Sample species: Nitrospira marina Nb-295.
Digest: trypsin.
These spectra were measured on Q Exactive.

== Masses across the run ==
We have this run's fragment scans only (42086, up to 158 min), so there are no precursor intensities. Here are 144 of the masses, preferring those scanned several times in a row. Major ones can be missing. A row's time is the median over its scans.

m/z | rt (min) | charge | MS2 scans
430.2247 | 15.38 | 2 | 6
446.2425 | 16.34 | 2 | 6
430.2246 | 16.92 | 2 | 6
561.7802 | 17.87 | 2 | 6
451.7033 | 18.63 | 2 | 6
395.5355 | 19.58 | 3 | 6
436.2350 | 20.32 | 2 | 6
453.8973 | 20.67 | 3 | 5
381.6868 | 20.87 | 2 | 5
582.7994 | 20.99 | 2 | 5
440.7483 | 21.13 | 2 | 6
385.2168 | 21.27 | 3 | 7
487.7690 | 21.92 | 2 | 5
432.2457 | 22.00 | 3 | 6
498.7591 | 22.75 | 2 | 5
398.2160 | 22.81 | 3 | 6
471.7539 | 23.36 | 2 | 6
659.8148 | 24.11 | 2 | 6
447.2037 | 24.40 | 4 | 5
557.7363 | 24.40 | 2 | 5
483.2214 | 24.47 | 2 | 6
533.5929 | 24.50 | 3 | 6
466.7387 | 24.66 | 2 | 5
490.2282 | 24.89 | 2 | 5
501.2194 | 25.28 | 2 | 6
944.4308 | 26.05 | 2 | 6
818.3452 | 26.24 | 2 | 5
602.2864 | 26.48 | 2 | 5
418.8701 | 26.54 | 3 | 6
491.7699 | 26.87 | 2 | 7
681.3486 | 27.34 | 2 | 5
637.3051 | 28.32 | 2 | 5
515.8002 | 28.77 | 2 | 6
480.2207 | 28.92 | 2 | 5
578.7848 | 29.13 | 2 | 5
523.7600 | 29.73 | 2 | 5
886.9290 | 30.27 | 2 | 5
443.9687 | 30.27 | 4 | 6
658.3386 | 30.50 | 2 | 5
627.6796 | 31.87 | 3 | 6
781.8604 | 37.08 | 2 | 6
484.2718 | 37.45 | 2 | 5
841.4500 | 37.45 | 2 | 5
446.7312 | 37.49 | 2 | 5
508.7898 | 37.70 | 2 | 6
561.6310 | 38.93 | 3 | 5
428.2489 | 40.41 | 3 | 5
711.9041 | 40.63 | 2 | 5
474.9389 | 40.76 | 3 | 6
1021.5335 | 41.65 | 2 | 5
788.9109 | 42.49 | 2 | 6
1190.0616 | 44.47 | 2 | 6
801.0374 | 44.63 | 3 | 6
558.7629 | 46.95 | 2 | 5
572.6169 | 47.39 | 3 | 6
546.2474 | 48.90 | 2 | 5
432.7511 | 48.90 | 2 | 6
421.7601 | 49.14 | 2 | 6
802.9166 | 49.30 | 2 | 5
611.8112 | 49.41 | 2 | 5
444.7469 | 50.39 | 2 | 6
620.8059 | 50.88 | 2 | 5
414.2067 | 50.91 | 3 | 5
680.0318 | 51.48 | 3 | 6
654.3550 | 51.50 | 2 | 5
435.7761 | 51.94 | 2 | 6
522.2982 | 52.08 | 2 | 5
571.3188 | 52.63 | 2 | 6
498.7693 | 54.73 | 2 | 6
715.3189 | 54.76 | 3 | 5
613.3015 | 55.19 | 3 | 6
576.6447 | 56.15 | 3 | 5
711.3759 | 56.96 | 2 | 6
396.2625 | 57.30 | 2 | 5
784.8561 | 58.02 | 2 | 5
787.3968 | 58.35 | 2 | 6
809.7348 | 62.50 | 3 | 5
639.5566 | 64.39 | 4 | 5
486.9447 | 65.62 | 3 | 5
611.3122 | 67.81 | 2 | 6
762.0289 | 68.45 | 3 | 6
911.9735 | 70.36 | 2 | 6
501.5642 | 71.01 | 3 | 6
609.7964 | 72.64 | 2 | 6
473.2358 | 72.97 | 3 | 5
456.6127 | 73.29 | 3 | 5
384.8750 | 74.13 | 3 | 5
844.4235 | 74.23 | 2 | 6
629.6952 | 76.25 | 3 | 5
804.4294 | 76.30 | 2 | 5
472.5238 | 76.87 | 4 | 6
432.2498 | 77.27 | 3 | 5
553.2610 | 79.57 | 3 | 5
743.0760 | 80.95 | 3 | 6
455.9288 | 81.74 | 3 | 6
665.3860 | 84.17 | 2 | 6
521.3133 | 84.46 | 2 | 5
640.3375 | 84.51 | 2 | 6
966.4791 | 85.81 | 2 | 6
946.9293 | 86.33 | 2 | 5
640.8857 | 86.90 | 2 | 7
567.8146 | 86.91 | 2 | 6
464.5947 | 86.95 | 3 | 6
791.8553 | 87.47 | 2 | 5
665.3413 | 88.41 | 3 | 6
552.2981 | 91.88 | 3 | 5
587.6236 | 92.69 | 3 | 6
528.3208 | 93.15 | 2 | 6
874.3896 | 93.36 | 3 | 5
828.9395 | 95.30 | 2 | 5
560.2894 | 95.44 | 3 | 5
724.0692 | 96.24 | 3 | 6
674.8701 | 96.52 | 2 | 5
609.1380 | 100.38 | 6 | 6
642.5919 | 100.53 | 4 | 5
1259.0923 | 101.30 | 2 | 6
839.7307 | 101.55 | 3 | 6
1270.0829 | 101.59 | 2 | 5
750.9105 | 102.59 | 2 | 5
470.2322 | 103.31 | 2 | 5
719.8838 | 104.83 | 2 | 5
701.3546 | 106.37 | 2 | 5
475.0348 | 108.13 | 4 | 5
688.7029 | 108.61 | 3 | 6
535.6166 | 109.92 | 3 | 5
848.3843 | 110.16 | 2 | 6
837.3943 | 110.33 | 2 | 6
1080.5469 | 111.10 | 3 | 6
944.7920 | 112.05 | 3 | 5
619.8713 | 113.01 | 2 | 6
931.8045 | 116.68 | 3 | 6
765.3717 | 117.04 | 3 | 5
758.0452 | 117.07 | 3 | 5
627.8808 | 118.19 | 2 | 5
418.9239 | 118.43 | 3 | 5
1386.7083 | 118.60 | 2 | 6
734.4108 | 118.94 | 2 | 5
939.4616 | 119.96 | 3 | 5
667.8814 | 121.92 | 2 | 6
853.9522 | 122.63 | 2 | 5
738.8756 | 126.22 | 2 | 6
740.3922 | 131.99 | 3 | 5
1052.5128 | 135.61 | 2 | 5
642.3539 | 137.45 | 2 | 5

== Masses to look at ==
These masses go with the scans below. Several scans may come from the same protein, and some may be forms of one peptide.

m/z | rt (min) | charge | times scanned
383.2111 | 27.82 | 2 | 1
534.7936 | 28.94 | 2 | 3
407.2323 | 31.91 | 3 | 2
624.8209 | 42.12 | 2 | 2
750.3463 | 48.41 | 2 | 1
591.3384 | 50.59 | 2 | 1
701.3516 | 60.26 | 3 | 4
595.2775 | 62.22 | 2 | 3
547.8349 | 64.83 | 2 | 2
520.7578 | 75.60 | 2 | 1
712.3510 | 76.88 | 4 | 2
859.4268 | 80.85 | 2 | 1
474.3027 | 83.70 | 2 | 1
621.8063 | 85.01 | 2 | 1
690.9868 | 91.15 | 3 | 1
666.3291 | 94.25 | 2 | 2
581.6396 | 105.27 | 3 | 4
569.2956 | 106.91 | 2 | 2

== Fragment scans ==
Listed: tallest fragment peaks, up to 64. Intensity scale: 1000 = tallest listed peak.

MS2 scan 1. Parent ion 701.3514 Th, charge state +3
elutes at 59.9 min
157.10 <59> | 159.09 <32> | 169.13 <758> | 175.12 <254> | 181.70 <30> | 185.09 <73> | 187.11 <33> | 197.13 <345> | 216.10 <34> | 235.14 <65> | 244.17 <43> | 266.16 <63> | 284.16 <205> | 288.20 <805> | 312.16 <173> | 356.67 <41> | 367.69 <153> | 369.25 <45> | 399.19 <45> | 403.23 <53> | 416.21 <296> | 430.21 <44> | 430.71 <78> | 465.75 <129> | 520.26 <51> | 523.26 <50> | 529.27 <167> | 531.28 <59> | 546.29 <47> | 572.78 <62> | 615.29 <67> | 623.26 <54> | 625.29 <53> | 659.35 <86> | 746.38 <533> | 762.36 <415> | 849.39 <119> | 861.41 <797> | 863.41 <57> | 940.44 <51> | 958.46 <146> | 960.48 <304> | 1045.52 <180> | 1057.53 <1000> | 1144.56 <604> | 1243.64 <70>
Peak identities:
175.12  y1 +R
288.20  y2 +I
403.23  y3 +D
531.28  y4 +Q
659.35  y5 +Q
1144.56  y10
572.78  y10++
1243.64  y11 +V
266.16  b2 +HK
615.29  b5 +EGY
762.36  b6 +F
430.21  b7++ +P
958.46  b8 +V
Proposed sequence: HKEGYFPVAPTDTQQDIR (secure, 98%)
From: Glutamine synthetase (glnA, A0A0K2G9R8, Nitrospira moscoviensis)

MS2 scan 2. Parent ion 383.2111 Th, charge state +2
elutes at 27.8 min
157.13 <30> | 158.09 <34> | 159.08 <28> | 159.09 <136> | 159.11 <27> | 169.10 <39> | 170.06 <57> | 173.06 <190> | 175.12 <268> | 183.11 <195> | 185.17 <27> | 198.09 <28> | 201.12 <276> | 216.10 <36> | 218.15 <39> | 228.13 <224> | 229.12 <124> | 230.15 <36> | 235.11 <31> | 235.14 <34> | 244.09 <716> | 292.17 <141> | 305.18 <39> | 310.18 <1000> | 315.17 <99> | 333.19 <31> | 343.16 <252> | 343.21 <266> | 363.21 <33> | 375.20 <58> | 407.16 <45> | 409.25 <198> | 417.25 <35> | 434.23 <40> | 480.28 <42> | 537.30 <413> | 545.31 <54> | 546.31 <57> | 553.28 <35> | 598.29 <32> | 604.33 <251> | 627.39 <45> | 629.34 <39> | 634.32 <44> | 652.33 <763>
Peak identities:
310.18  y2 +YK
409.25  y3 +V
480.28  y4 +A
537.30  y5 +G
652.33  y6 +D
229.12  b2 +ID
292.17  y2-H2O
634.32  y6-H2O
201.12  a2
173.06  int(DG)
228.13  int(GAV)
244.09  int(DGA)
343.16  int(DGAV)
Proposed sequence: IDGAVYK (probable, 95%)
From: Pyruvate carboxylase, subunit A (pycA, A0A0K2GAB2, Nitrospira moscoviensis)

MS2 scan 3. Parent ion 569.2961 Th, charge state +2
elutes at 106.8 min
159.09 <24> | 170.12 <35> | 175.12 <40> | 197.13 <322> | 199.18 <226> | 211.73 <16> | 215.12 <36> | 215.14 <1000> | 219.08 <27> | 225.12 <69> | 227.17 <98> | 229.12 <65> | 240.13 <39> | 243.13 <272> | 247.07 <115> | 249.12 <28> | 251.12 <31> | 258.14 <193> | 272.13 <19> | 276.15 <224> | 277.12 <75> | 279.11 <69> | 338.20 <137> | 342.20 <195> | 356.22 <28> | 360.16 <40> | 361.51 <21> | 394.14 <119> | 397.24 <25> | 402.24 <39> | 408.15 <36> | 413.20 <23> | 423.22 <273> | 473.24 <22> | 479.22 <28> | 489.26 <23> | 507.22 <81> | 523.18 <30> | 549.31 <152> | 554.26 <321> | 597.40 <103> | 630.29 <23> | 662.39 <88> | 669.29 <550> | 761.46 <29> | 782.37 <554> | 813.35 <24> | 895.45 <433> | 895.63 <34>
Peak identities:
276.15  y2 +EK
423.22  y3 +F
554.26  y4 +M
669.29  y5 +D
782.37  y6 +L
895.45  y7 +L
243.13  b2 +EI
356.22  b3 +L
258.14  y2-H2O
225.12  b2-H2O
338.20  b3-H2O
215.14  a2
199.18  int(IL-CO)
219.08  int(DM-CO)
227.17  int(IL)
229.12  int(LD)
247.07  int(DM)
249.12  int(FE-CO)
251.12  int(MF-CO)
277.12  int(FE)
279.11  int(MF)
342.20  int(LLD)
360.16  int(LDM)
394.14  int(DMF)
408.15  int(MFE)
473.24  int(LLDM)
507.22  int(LDMF)
523.18  int(DMFE)
Proposed sequence: EILLDMFEK (probable, 90%)
From: NADH-quinone oxidoreductase subunit C/D 2 (nuoC, A0ABM8QJG4, Nitrospira defluvii)

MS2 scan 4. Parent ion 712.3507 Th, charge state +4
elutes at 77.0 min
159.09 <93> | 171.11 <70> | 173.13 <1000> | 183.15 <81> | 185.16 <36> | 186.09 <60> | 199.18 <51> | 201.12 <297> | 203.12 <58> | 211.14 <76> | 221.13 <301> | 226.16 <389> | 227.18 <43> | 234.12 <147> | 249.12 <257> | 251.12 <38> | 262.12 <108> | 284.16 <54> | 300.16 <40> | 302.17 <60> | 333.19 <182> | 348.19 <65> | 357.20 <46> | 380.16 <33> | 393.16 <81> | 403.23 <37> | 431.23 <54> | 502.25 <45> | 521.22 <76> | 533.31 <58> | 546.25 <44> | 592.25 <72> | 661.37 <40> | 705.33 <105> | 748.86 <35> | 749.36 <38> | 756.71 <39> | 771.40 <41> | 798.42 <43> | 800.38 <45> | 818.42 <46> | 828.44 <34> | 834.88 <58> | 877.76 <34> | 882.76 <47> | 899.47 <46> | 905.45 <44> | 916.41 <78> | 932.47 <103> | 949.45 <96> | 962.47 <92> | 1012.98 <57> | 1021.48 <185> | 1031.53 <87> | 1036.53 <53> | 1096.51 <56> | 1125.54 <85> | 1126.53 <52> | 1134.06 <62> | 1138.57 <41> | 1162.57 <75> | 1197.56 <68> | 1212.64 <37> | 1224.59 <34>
Peak identities: no assignments
Proposed sequence: unassigned

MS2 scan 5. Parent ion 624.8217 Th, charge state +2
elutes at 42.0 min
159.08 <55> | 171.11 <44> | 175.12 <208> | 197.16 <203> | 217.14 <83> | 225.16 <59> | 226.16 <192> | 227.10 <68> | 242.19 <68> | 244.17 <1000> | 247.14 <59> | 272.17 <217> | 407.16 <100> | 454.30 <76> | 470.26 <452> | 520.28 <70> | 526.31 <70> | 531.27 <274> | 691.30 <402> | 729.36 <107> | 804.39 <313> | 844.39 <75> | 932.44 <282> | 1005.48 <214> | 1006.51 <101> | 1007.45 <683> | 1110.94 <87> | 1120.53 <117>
Peak identities:
244.17  y2 +PK
470.26  y4 +PE
729.36  y6 +QM
844.39  y7 +D
1007.45  y8 +Y
1120.53  y9 +I
242.19  b2 +KI
520.28  b4 +YD
1005.48  b8
226.16  y2-H2O
225.16  b2-NH3
227.10  int(PE)
407.16  int(YDQ)
Proposed sequence: KIYDQMPEPK (secure, 99%)
From: NADH-quinone oxidoreductase subunit B (nuoB, A0ABM8QPH2, Nitrospira defluvii)

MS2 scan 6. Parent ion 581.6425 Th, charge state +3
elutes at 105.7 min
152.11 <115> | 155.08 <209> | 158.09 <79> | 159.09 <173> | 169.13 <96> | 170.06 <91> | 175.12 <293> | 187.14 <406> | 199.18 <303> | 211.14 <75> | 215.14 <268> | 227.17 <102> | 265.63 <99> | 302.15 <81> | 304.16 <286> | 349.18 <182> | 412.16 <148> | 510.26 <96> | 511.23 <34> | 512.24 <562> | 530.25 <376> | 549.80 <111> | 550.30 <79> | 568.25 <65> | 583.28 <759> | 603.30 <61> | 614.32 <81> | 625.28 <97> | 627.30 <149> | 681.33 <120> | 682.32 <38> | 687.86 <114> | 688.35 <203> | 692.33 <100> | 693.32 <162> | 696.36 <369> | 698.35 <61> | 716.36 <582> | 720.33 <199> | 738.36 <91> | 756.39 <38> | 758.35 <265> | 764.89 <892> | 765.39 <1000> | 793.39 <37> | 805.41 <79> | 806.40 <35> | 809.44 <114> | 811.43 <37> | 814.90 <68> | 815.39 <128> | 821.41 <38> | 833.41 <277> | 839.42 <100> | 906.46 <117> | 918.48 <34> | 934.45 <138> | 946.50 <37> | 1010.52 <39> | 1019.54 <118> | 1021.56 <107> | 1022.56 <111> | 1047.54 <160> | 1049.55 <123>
Peak identities:
175.12  y1 +R
349.18  y3 +SS
512.24  y4 +Y
583.28  y5 +A
696.36  y6 +L
809.44  y7 +L
614.32  y11++
687.86  y12++ +F
716.36  y13++ +G
764.89  y14++ +P
510.26  y14+++
215.14  b2 +LT
934.45  b9
1047.54  b10 +L
158.09  y1-NH3
806.40  y15-H2O++
720.33  b7-H2O
187.14  a2
906.46  a9
155.08  int(PG)
199.18  int(LL-CO)
227.17  int(LL)
302.15  int(PGF)
765.39  y14++ iso1
Proposed sequence: LTPGFEAPVLLAYSSR with a sodium ion in place of a proton (+21.982 Da) (unlocalised) (probable, 90%)
From: Glutamine synthetase (glnA, A0A0K2G9R8, Nitrospira moscoviensis)

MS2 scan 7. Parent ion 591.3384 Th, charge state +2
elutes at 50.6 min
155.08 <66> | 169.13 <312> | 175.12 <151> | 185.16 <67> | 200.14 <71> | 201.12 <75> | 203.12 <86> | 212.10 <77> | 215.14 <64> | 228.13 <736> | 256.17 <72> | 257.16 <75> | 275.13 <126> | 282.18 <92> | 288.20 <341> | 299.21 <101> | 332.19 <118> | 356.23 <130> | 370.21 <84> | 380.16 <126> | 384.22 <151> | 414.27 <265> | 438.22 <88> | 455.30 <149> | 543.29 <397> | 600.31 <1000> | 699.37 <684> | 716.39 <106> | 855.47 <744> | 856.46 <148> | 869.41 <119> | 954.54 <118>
Peak identities:
332.19  y4
543.29  y6 +PN
600.31  y7 +G
699.37  y8 +V
855.47  y10 +GV
954.54  y11 +V
228.13  b3 +GGI
384.22  b5 +VG
257.16  y3-H2O
200.14  a3
356.23  a5
155.08  int(GP)
212.10  int(PN)
256.17  int(VGV)
Proposed sequence: GGIVGVVGPNGAGK (secure, 99%)
From: Energy-dependent translational throttle protein EttA (ettA, A0ABM8QRQ6, Nitrospira defluvii)

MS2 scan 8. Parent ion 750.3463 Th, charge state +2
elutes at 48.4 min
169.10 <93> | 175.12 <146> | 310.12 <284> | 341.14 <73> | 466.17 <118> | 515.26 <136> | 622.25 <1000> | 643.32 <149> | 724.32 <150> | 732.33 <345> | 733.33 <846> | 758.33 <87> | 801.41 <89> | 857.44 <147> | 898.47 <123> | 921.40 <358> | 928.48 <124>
Peak identities: no assignments
Proposed sequence: unknown

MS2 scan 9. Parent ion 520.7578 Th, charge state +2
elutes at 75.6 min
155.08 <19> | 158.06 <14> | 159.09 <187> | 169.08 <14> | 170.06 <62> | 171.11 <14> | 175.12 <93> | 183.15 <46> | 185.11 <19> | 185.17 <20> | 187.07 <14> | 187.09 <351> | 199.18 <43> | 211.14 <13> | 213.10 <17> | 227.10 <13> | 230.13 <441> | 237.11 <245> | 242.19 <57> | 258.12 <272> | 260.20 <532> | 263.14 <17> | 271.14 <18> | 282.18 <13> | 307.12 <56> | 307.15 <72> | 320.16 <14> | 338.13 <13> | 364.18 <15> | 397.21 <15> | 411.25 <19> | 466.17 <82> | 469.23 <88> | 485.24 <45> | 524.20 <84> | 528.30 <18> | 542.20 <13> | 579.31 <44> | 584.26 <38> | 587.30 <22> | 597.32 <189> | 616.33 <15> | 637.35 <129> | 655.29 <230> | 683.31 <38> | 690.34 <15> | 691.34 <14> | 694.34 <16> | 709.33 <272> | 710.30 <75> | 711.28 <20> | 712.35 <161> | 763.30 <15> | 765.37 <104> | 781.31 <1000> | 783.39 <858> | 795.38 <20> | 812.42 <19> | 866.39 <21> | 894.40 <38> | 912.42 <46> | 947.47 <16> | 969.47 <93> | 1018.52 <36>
Peak identities:
260.20  y2 +LK
397.21  y3 +D[Cation:Na]
597.32  y5 +SL
712.35  y6 +D
783.39  y7 +A
969.47  y8 +W
485.24  y8++
258.12  b2 +AW
781.31  b7
894.40  b8 +L
242.19  y2-H2O
579.31  y5-H2O
694.34  y6-H2O
765.37  y7-H2O
763.30  b7-H2O
230.13  a2
187.07  int(AD)
338.13  int(SLD[Cation:Na])
159.09  imm W
Proposed sequence: AWADSLDLK plus a sodium ion in place of a proton (+21.982 Da), site not determined (probable, 90%)
From: Peroxiredoxin (bcp2, A0A0K2GIB3, Nitrospira moscoviensis)

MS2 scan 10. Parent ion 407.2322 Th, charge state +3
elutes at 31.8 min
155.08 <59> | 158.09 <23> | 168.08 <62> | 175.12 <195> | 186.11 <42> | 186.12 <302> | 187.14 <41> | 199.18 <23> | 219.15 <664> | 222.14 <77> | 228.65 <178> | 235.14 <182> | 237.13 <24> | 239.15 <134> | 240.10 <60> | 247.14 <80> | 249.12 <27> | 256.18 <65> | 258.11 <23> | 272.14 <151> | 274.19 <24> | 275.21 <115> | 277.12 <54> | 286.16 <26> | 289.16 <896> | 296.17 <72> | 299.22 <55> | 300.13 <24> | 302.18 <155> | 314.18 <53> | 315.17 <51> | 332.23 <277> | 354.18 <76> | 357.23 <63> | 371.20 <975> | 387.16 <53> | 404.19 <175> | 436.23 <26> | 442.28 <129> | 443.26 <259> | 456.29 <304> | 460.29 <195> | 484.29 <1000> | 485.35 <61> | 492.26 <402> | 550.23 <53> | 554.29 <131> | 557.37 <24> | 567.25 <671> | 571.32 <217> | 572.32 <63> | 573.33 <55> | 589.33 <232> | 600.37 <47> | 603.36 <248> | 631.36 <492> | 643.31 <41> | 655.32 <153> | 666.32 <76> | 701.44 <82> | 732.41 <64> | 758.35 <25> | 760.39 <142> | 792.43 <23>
Peak identities:
275.21  y2 +KK
332.23  y3 +G
460.29  y4 +Q
589.33  y5 +E
256.18  b2 +VR
371.20  b3 +D
186.11  b3++
484.29  b4 +L
631.36  b5 +F
760.39  b6 +E
442.28  y4-H2O
443.26  y4-NH3
222.14  y4-NH3++
571.32  y5-H2O
286.16  y5-H2O++
239.15  b2-NH3
354.18  b3-NH3
456.29  a4
603.36  a5
732.41  a6
186.12  int(GK)
240.10  int(EQ-H2O)
249.12  int(FE-CO)
258.11  int(EQ)
272.14  int(RD)
277.12  int(FE)
314.18  int(QGK)
Proposed sequence: VRDLFEQGKK (secure, 99%)
From: ATP-dependent zinc metalloprotease FtsH (ftsH, A0ABM8RQR2, Nitrospira defluvii)

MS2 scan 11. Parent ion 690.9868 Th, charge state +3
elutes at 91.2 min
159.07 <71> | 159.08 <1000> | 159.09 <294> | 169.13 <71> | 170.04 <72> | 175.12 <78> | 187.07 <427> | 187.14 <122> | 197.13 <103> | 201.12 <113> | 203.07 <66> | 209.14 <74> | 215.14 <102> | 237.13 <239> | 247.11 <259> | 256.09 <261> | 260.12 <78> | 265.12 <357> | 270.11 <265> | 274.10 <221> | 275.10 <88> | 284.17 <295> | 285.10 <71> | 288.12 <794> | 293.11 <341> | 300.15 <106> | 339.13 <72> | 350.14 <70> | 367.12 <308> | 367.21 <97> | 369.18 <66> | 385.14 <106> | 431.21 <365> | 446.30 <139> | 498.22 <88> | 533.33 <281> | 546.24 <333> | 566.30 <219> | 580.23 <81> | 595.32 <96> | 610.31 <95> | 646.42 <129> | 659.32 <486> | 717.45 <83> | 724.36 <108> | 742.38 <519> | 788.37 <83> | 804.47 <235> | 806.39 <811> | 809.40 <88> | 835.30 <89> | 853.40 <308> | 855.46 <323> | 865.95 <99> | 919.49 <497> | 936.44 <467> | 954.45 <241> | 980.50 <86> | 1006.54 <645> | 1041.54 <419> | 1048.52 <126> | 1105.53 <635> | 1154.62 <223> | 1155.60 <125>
Peak identities:
284.17  y2 +HK
431.21  y3 +M[Oxidation]
546.24  y4 +D
659.32  y5 +L
806.39  y6 +F
1048.52  y8 +EI
1105.53  y9 +G
159.08  b2 +TG
288.12  b3 +E
580.23  b5 +YE
367.21  y3-CH4SO
595.32  y5-CH4SO
742.38  y6-CH4SO
788.37  y6-H2O
1041.54  y9-CH4SO
1154.62  y10-CH4SO
270.11  b3-H2O
835.30  b8-H2O
260.12  a3
256.09  int(DGT-H2O)
274.10  int(DGT)
300.15  int(LGE)
350.14  int(GEY)
Proposed sequence: TGEYEDGTLGEIFLDM[Oxidation]HK (secure, 99%)
From: a variant or close relative of Vitamin B12-dependent ribonucleotide reductase (nrdJ, A0A0K2GCN6, Nitrospira moscoviensis)

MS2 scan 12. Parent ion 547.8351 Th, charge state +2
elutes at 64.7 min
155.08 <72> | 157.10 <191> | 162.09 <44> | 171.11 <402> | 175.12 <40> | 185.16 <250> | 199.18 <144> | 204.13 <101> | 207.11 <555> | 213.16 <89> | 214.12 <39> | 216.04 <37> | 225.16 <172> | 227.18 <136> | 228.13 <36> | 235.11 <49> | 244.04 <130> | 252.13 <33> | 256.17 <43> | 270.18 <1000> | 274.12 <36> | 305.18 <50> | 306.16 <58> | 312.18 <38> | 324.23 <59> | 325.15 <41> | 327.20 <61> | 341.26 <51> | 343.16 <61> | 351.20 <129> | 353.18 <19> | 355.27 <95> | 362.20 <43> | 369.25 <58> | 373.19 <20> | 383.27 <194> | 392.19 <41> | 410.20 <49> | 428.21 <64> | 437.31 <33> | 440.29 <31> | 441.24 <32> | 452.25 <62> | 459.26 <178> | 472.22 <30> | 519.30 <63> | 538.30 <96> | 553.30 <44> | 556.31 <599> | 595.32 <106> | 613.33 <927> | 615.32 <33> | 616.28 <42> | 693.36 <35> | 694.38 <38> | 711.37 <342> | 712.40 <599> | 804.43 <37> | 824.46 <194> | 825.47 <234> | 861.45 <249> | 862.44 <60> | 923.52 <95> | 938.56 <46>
Peak identities:
204.13  y2 +GK
305.18  y3 +T
362.20  y4 +G
459.26  y5 +P
556.31  y6 +P
613.33  y7 +G
712.40  y8 +V
938.56  y10 +LI
157.10  b2 +GV
270.18  b3 +L
383.27  b4 +I
441.24  y5-H2O
538.30  y6-H2O
595.32  y7-H2O
355.27  a4
155.08  int(GP)
185.16  int(VL-CO)
199.18  int(LI-CO)
213.16  int(VL)
227.18  int(LI)
252.13  int(GPP)
351.20  int(VGPP)
353.18  int(PPGT)
410.20  int(PPGTG)
Proposed sequence: GVLIVGPPGTGK (secure, 99%)
From: ATP-dependent zinc metalloprotease FtsH (ftsH, A0ABM8RQR2, Nitrospira defluvii)

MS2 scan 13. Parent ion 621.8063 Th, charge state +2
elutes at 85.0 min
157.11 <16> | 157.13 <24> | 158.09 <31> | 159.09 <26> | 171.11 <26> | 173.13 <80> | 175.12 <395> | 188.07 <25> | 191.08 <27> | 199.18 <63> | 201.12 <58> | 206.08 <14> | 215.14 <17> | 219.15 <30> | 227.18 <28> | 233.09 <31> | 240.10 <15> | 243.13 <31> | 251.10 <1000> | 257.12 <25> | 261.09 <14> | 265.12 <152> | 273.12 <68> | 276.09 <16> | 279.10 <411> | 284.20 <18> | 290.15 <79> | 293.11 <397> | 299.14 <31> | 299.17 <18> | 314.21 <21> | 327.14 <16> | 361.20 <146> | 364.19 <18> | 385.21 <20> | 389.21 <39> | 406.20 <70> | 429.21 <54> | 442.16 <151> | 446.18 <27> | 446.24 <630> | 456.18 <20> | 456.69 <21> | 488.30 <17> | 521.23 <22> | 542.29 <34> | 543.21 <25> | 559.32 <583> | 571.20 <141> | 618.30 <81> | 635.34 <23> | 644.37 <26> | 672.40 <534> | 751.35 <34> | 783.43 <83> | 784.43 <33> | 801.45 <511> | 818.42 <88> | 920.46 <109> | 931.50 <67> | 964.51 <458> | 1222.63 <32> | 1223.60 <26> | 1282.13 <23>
Peak identities: no assignments
Proposed sequence: unknown

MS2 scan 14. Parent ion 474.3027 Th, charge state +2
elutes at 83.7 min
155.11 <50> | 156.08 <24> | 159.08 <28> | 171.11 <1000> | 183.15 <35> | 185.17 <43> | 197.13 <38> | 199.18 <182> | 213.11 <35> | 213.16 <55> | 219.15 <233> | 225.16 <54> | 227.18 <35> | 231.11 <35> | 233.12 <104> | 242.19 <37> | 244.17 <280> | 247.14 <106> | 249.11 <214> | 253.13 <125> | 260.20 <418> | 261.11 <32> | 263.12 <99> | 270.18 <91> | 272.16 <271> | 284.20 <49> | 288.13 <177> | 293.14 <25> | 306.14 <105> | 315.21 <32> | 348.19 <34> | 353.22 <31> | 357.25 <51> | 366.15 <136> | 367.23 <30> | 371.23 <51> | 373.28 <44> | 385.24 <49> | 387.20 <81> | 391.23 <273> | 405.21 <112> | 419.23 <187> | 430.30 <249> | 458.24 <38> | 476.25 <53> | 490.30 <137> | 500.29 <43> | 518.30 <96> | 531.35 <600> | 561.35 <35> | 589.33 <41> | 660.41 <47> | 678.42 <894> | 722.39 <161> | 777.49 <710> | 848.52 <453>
Peak identities:
260.20  y2 +LK
373.28  y3 +L
430.30  y4 +G
531.35  y5 +T
678.42  y6 +F
777.49  y7 +V
848.52  y8 +A
171.11  b2 +VA
270.18  b3 +V
518.30  b5 +FT
660.41  y6-H2O
500.29  b5-H2O
242.19  a3
490.30  a5
159.08  int(TG)
199.18  int(LL-CO)
219.15  int(VF-CO)
227.18  int(LL)
247.14  int(VF)
272.16  int(TGL)
284.20  int(GLL)
288.13  int(FTG-H2O)
306.14  int(FTG)
348.19  int(VFT)
385.24  int(TGLL)
405.21  int(VFTG)
419.23  int(AVFT)
Proposed sequence: VAVFTGLLK (uncertain, 50%); else VAVFTGILK (uncertain, 50%)
The sequence fits with Ile and with Leu.
From: Putative Peptidase M48, Ste24p (NITMOv2_4231, A0A0K2GI38, Nitrospira moscoviensis)

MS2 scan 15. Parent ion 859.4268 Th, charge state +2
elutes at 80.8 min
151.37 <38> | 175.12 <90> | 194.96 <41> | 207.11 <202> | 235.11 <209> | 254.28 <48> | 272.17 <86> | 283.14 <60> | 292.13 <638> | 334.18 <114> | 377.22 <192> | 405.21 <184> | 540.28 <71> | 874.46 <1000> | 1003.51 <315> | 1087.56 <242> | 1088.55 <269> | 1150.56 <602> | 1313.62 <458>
Peak identities:
175.12  y1 +R
874.46  y7
1003.51  y8 +E
1150.56  y9 +F
1313.62  y10 +Y
235.11  b2 +AY
292.13  b3 +G
405.21  b4 +L
207.11  a2
377.22  a4
334.18  int(YGL)
Proposed sequence: AYGLYFEPLNC[Carbamidomethyl]SKR (secure, 99%)
From: Peroxiredoxin (bcp2, A0A0K2GIB3, Nitrospira moscoviensis)

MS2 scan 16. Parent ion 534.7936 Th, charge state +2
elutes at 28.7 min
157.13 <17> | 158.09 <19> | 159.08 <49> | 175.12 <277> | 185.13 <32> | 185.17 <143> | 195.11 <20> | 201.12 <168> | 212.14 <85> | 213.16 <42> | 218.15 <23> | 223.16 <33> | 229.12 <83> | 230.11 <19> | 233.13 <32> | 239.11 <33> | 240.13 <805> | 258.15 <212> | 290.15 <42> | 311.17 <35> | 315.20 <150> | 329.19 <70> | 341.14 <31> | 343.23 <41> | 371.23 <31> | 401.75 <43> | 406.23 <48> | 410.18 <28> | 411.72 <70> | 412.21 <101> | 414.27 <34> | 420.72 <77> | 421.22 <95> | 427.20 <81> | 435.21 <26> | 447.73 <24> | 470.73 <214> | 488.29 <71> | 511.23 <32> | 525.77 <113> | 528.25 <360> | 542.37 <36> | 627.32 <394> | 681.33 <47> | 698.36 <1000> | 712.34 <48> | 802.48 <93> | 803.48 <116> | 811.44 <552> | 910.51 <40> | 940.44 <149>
Peak identities:
175.12  y1 +R
290.15  y2 +D
427.20  y3 +H
528.25  y4 +T
627.32  y5 +V
698.36  y6 +A
811.44  y7 +I
406.23  y7++
910.51  y8 +V
159.08  b2 +GT
258.15  b3 +V
371.23  b4 +I
158.09  y1-NH3
410.18  y3-NH3
511.23  y4-NH3
681.33  y6-NH3
240.13  b3-H2O
343.23  a4
157.13  int(IA-CO)
185.13  int(IA)
185.17  int(VI-CO)
201.12  int(TV)
213.16  int(VI)
239.11  int(TH)
Proposed sequence: GTVIAVTHDR (secure, 99%)
From: Energy-dependent translational throttle protein EttA (ettA, A0ABM8QRQ6, Nitrospira defluvii)

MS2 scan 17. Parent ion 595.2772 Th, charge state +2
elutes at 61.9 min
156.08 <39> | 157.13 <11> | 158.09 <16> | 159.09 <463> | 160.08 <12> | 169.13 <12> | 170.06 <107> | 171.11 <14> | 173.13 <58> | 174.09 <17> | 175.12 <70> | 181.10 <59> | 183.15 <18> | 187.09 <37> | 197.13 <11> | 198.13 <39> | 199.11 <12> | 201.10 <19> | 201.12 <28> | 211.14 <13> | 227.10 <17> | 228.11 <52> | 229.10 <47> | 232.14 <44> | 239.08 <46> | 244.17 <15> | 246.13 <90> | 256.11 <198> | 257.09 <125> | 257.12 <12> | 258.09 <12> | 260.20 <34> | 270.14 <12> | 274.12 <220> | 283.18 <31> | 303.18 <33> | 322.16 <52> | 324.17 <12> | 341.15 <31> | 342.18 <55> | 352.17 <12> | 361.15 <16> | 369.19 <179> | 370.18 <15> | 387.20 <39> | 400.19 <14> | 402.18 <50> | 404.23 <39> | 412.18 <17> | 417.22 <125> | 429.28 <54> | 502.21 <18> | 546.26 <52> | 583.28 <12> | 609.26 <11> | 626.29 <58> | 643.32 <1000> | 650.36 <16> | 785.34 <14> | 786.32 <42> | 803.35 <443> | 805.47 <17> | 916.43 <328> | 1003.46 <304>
Peak identities:
175.12  y1 +R
232.14  y2 +G
303.18  y3 +A
417.22  y4 +N
546.26  y5 +E
643.32  y6 +P
322.16  y6++
803.35  y7 +C[Carbamidomethyl]
402.18  y7++
916.43  y8 +L
1003.46  y9 +S
274.12  b2 +WS
387.20  b3 +L
158.09  y1-NH3
400.19  y4-NH3
626.29  y6-NH3
785.34  y7-H2O
786.32  y7-NH3
256.11  b2-H2O
369.19  b3-H2O
246.13  a2
173.13  int(SL-CO)
199.11  int(PE-CO)
201.12  int(SL)
227.10  int(PE)
258.09  int(C[Carbamidomethyl]P)
341.15  int(PEN)
361.15  int(SLC[Carbamidomethyl])
412.18  int(PENA)
159.09  imm W
Proposed sequence: WSLC[Carbamidomethyl]PENAGR (secure, 99%)
From: Plastocyanin-like domain-containing protein (NSPZN2_160026, A0ABN7LIR6, Nitrospira defluvii)

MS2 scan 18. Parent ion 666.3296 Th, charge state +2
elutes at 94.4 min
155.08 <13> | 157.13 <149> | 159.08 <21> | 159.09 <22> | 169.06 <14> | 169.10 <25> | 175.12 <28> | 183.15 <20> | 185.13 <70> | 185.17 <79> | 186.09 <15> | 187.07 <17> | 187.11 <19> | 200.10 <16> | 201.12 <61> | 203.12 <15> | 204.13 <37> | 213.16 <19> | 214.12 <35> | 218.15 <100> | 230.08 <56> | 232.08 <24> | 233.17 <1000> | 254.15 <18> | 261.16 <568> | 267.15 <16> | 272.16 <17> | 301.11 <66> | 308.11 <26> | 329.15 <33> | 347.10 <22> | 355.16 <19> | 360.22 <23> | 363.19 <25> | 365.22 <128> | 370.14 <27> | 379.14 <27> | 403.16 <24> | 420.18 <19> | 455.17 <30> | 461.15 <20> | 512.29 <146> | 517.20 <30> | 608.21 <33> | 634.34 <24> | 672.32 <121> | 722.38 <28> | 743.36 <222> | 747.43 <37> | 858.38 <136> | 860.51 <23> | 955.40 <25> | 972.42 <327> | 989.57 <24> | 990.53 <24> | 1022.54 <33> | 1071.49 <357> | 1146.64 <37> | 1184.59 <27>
Peak identities:
218.15  y2 +AK
365.22  y3 +F
512.29  y4 +F
672.32  y5 +C[Carbamidomethyl]
743.36  y6 +A
858.38  y7 +D
972.42  y8 +N
1071.49  y9 +V
1184.59  y10 +L
261.16  b2 +FL
360.22  b3 +V
201.12  y2-NH3
955.40  y8-NH3
233.17  a2
159.08  int(DA-CO)
185.17  int(LV-CO)
187.07  int(DA)
213.16  int(LV)
214.12  int(VN)
230.08  int(ND)
232.08  int(AC[Carbamidomethyl])
301.11  int(NDA)
308.11  int(C[Carbamidomethyl]F)
329.15  int(VND)
347.10  int(DAC[Carbamidomethyl])
379.14  int(AC[Carbamidomethyl]F)
455.17  int(C[Carbamidomethyl]FF)
Proposed sequence: FLVNDAC[Carbamidomethyl]FFAK (secure, 99%)
From: Molybdopterin-synthase adenylyltransferase (moeB, A0A0K2GDY5, Nitrospira moscoviensis)

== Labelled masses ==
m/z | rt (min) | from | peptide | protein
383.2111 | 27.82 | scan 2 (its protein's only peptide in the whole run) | IDGAVYK | pycA (rests on one peptide)
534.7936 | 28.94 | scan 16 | GTVIAVTHDR | ettA
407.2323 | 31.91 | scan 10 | VRDLFEQGKK | ftsH
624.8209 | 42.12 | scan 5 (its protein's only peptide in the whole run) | KIYDQMPEPK | nuoB (rests on one peptide)
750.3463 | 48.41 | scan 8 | not assigned | -
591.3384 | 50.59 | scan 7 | GGIVGVVGPNGAGK | ettA
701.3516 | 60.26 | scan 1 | HKEGYFPVAPTDTQQDIR | glnA
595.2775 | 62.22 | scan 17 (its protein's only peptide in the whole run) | WSLC[Carbamidomethyl]PENAGR | Plastocyanin-like domain-containing protein (A0ABN7LIR6) (rests on one peptide)
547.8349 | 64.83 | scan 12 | GVLIVGPPGTGK | ftsH
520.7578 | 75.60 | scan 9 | AWADSLDLK + a sodium ion in place of a proton (+21.982 Da) (site open) | bcp2
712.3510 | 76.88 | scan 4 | not assigned | -
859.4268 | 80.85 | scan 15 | AYGLYFEPLNC[Carbamidomethyl]SKR | bcp2
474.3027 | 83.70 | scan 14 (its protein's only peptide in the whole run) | VAVFTGLLK (I or L uncertain) | Putative Peptidase M48, Ste24p (A0A0K2GI38) (rests on one peptide)
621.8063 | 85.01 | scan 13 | not assigned | -
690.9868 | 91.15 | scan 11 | TGEYEDGTLGEIFLDM[Oxidation]HK | a variant or close relative of nrdJ
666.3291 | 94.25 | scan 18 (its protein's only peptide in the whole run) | FLVNDAC[Carbamidomethyl]FFAK | moeB (rests on one peptide)
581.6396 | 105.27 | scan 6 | LTPGFEAPVLLAYSSR, carrying a sodium ion in place of a proton (+21.982 Da) at an undetermined site | glnA
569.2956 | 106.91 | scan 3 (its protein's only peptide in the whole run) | EILLDMFEK | nuoC (rests on one peptide)

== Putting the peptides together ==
- Scans 1 and 6: 2 peptides of Glutamine synthetase (glnA, A0A0K2G9R8, Nitrospira moscoviensis). These scans cover residues 174-191 and 321-336 of its 469 residues.
- Scans 7 and 16: 2 peptides of Energy-dependent translational throttle protein EttA (ettA, A0ABM8QRQ6, Nitrospira defluvii). These scans cover residues 215-224 and 354-367 of its 560 residues.
- Scans 9 and 15: 2 peptides of Peroxiredoxin (bcp2, A0A0K2GIB3, Nitrospira moscoviensis). These scans cover residues 85-93 and 107-120 of its 156 residues.
- Scans 10 and 12: 2 peptides of ATP-dependent zinc metalloprotease FtsH (ftsH, A0ABM8RQR2, Nitrospira defluvii). These scans cover residues 189-200 and 235-244 of its 604 residues.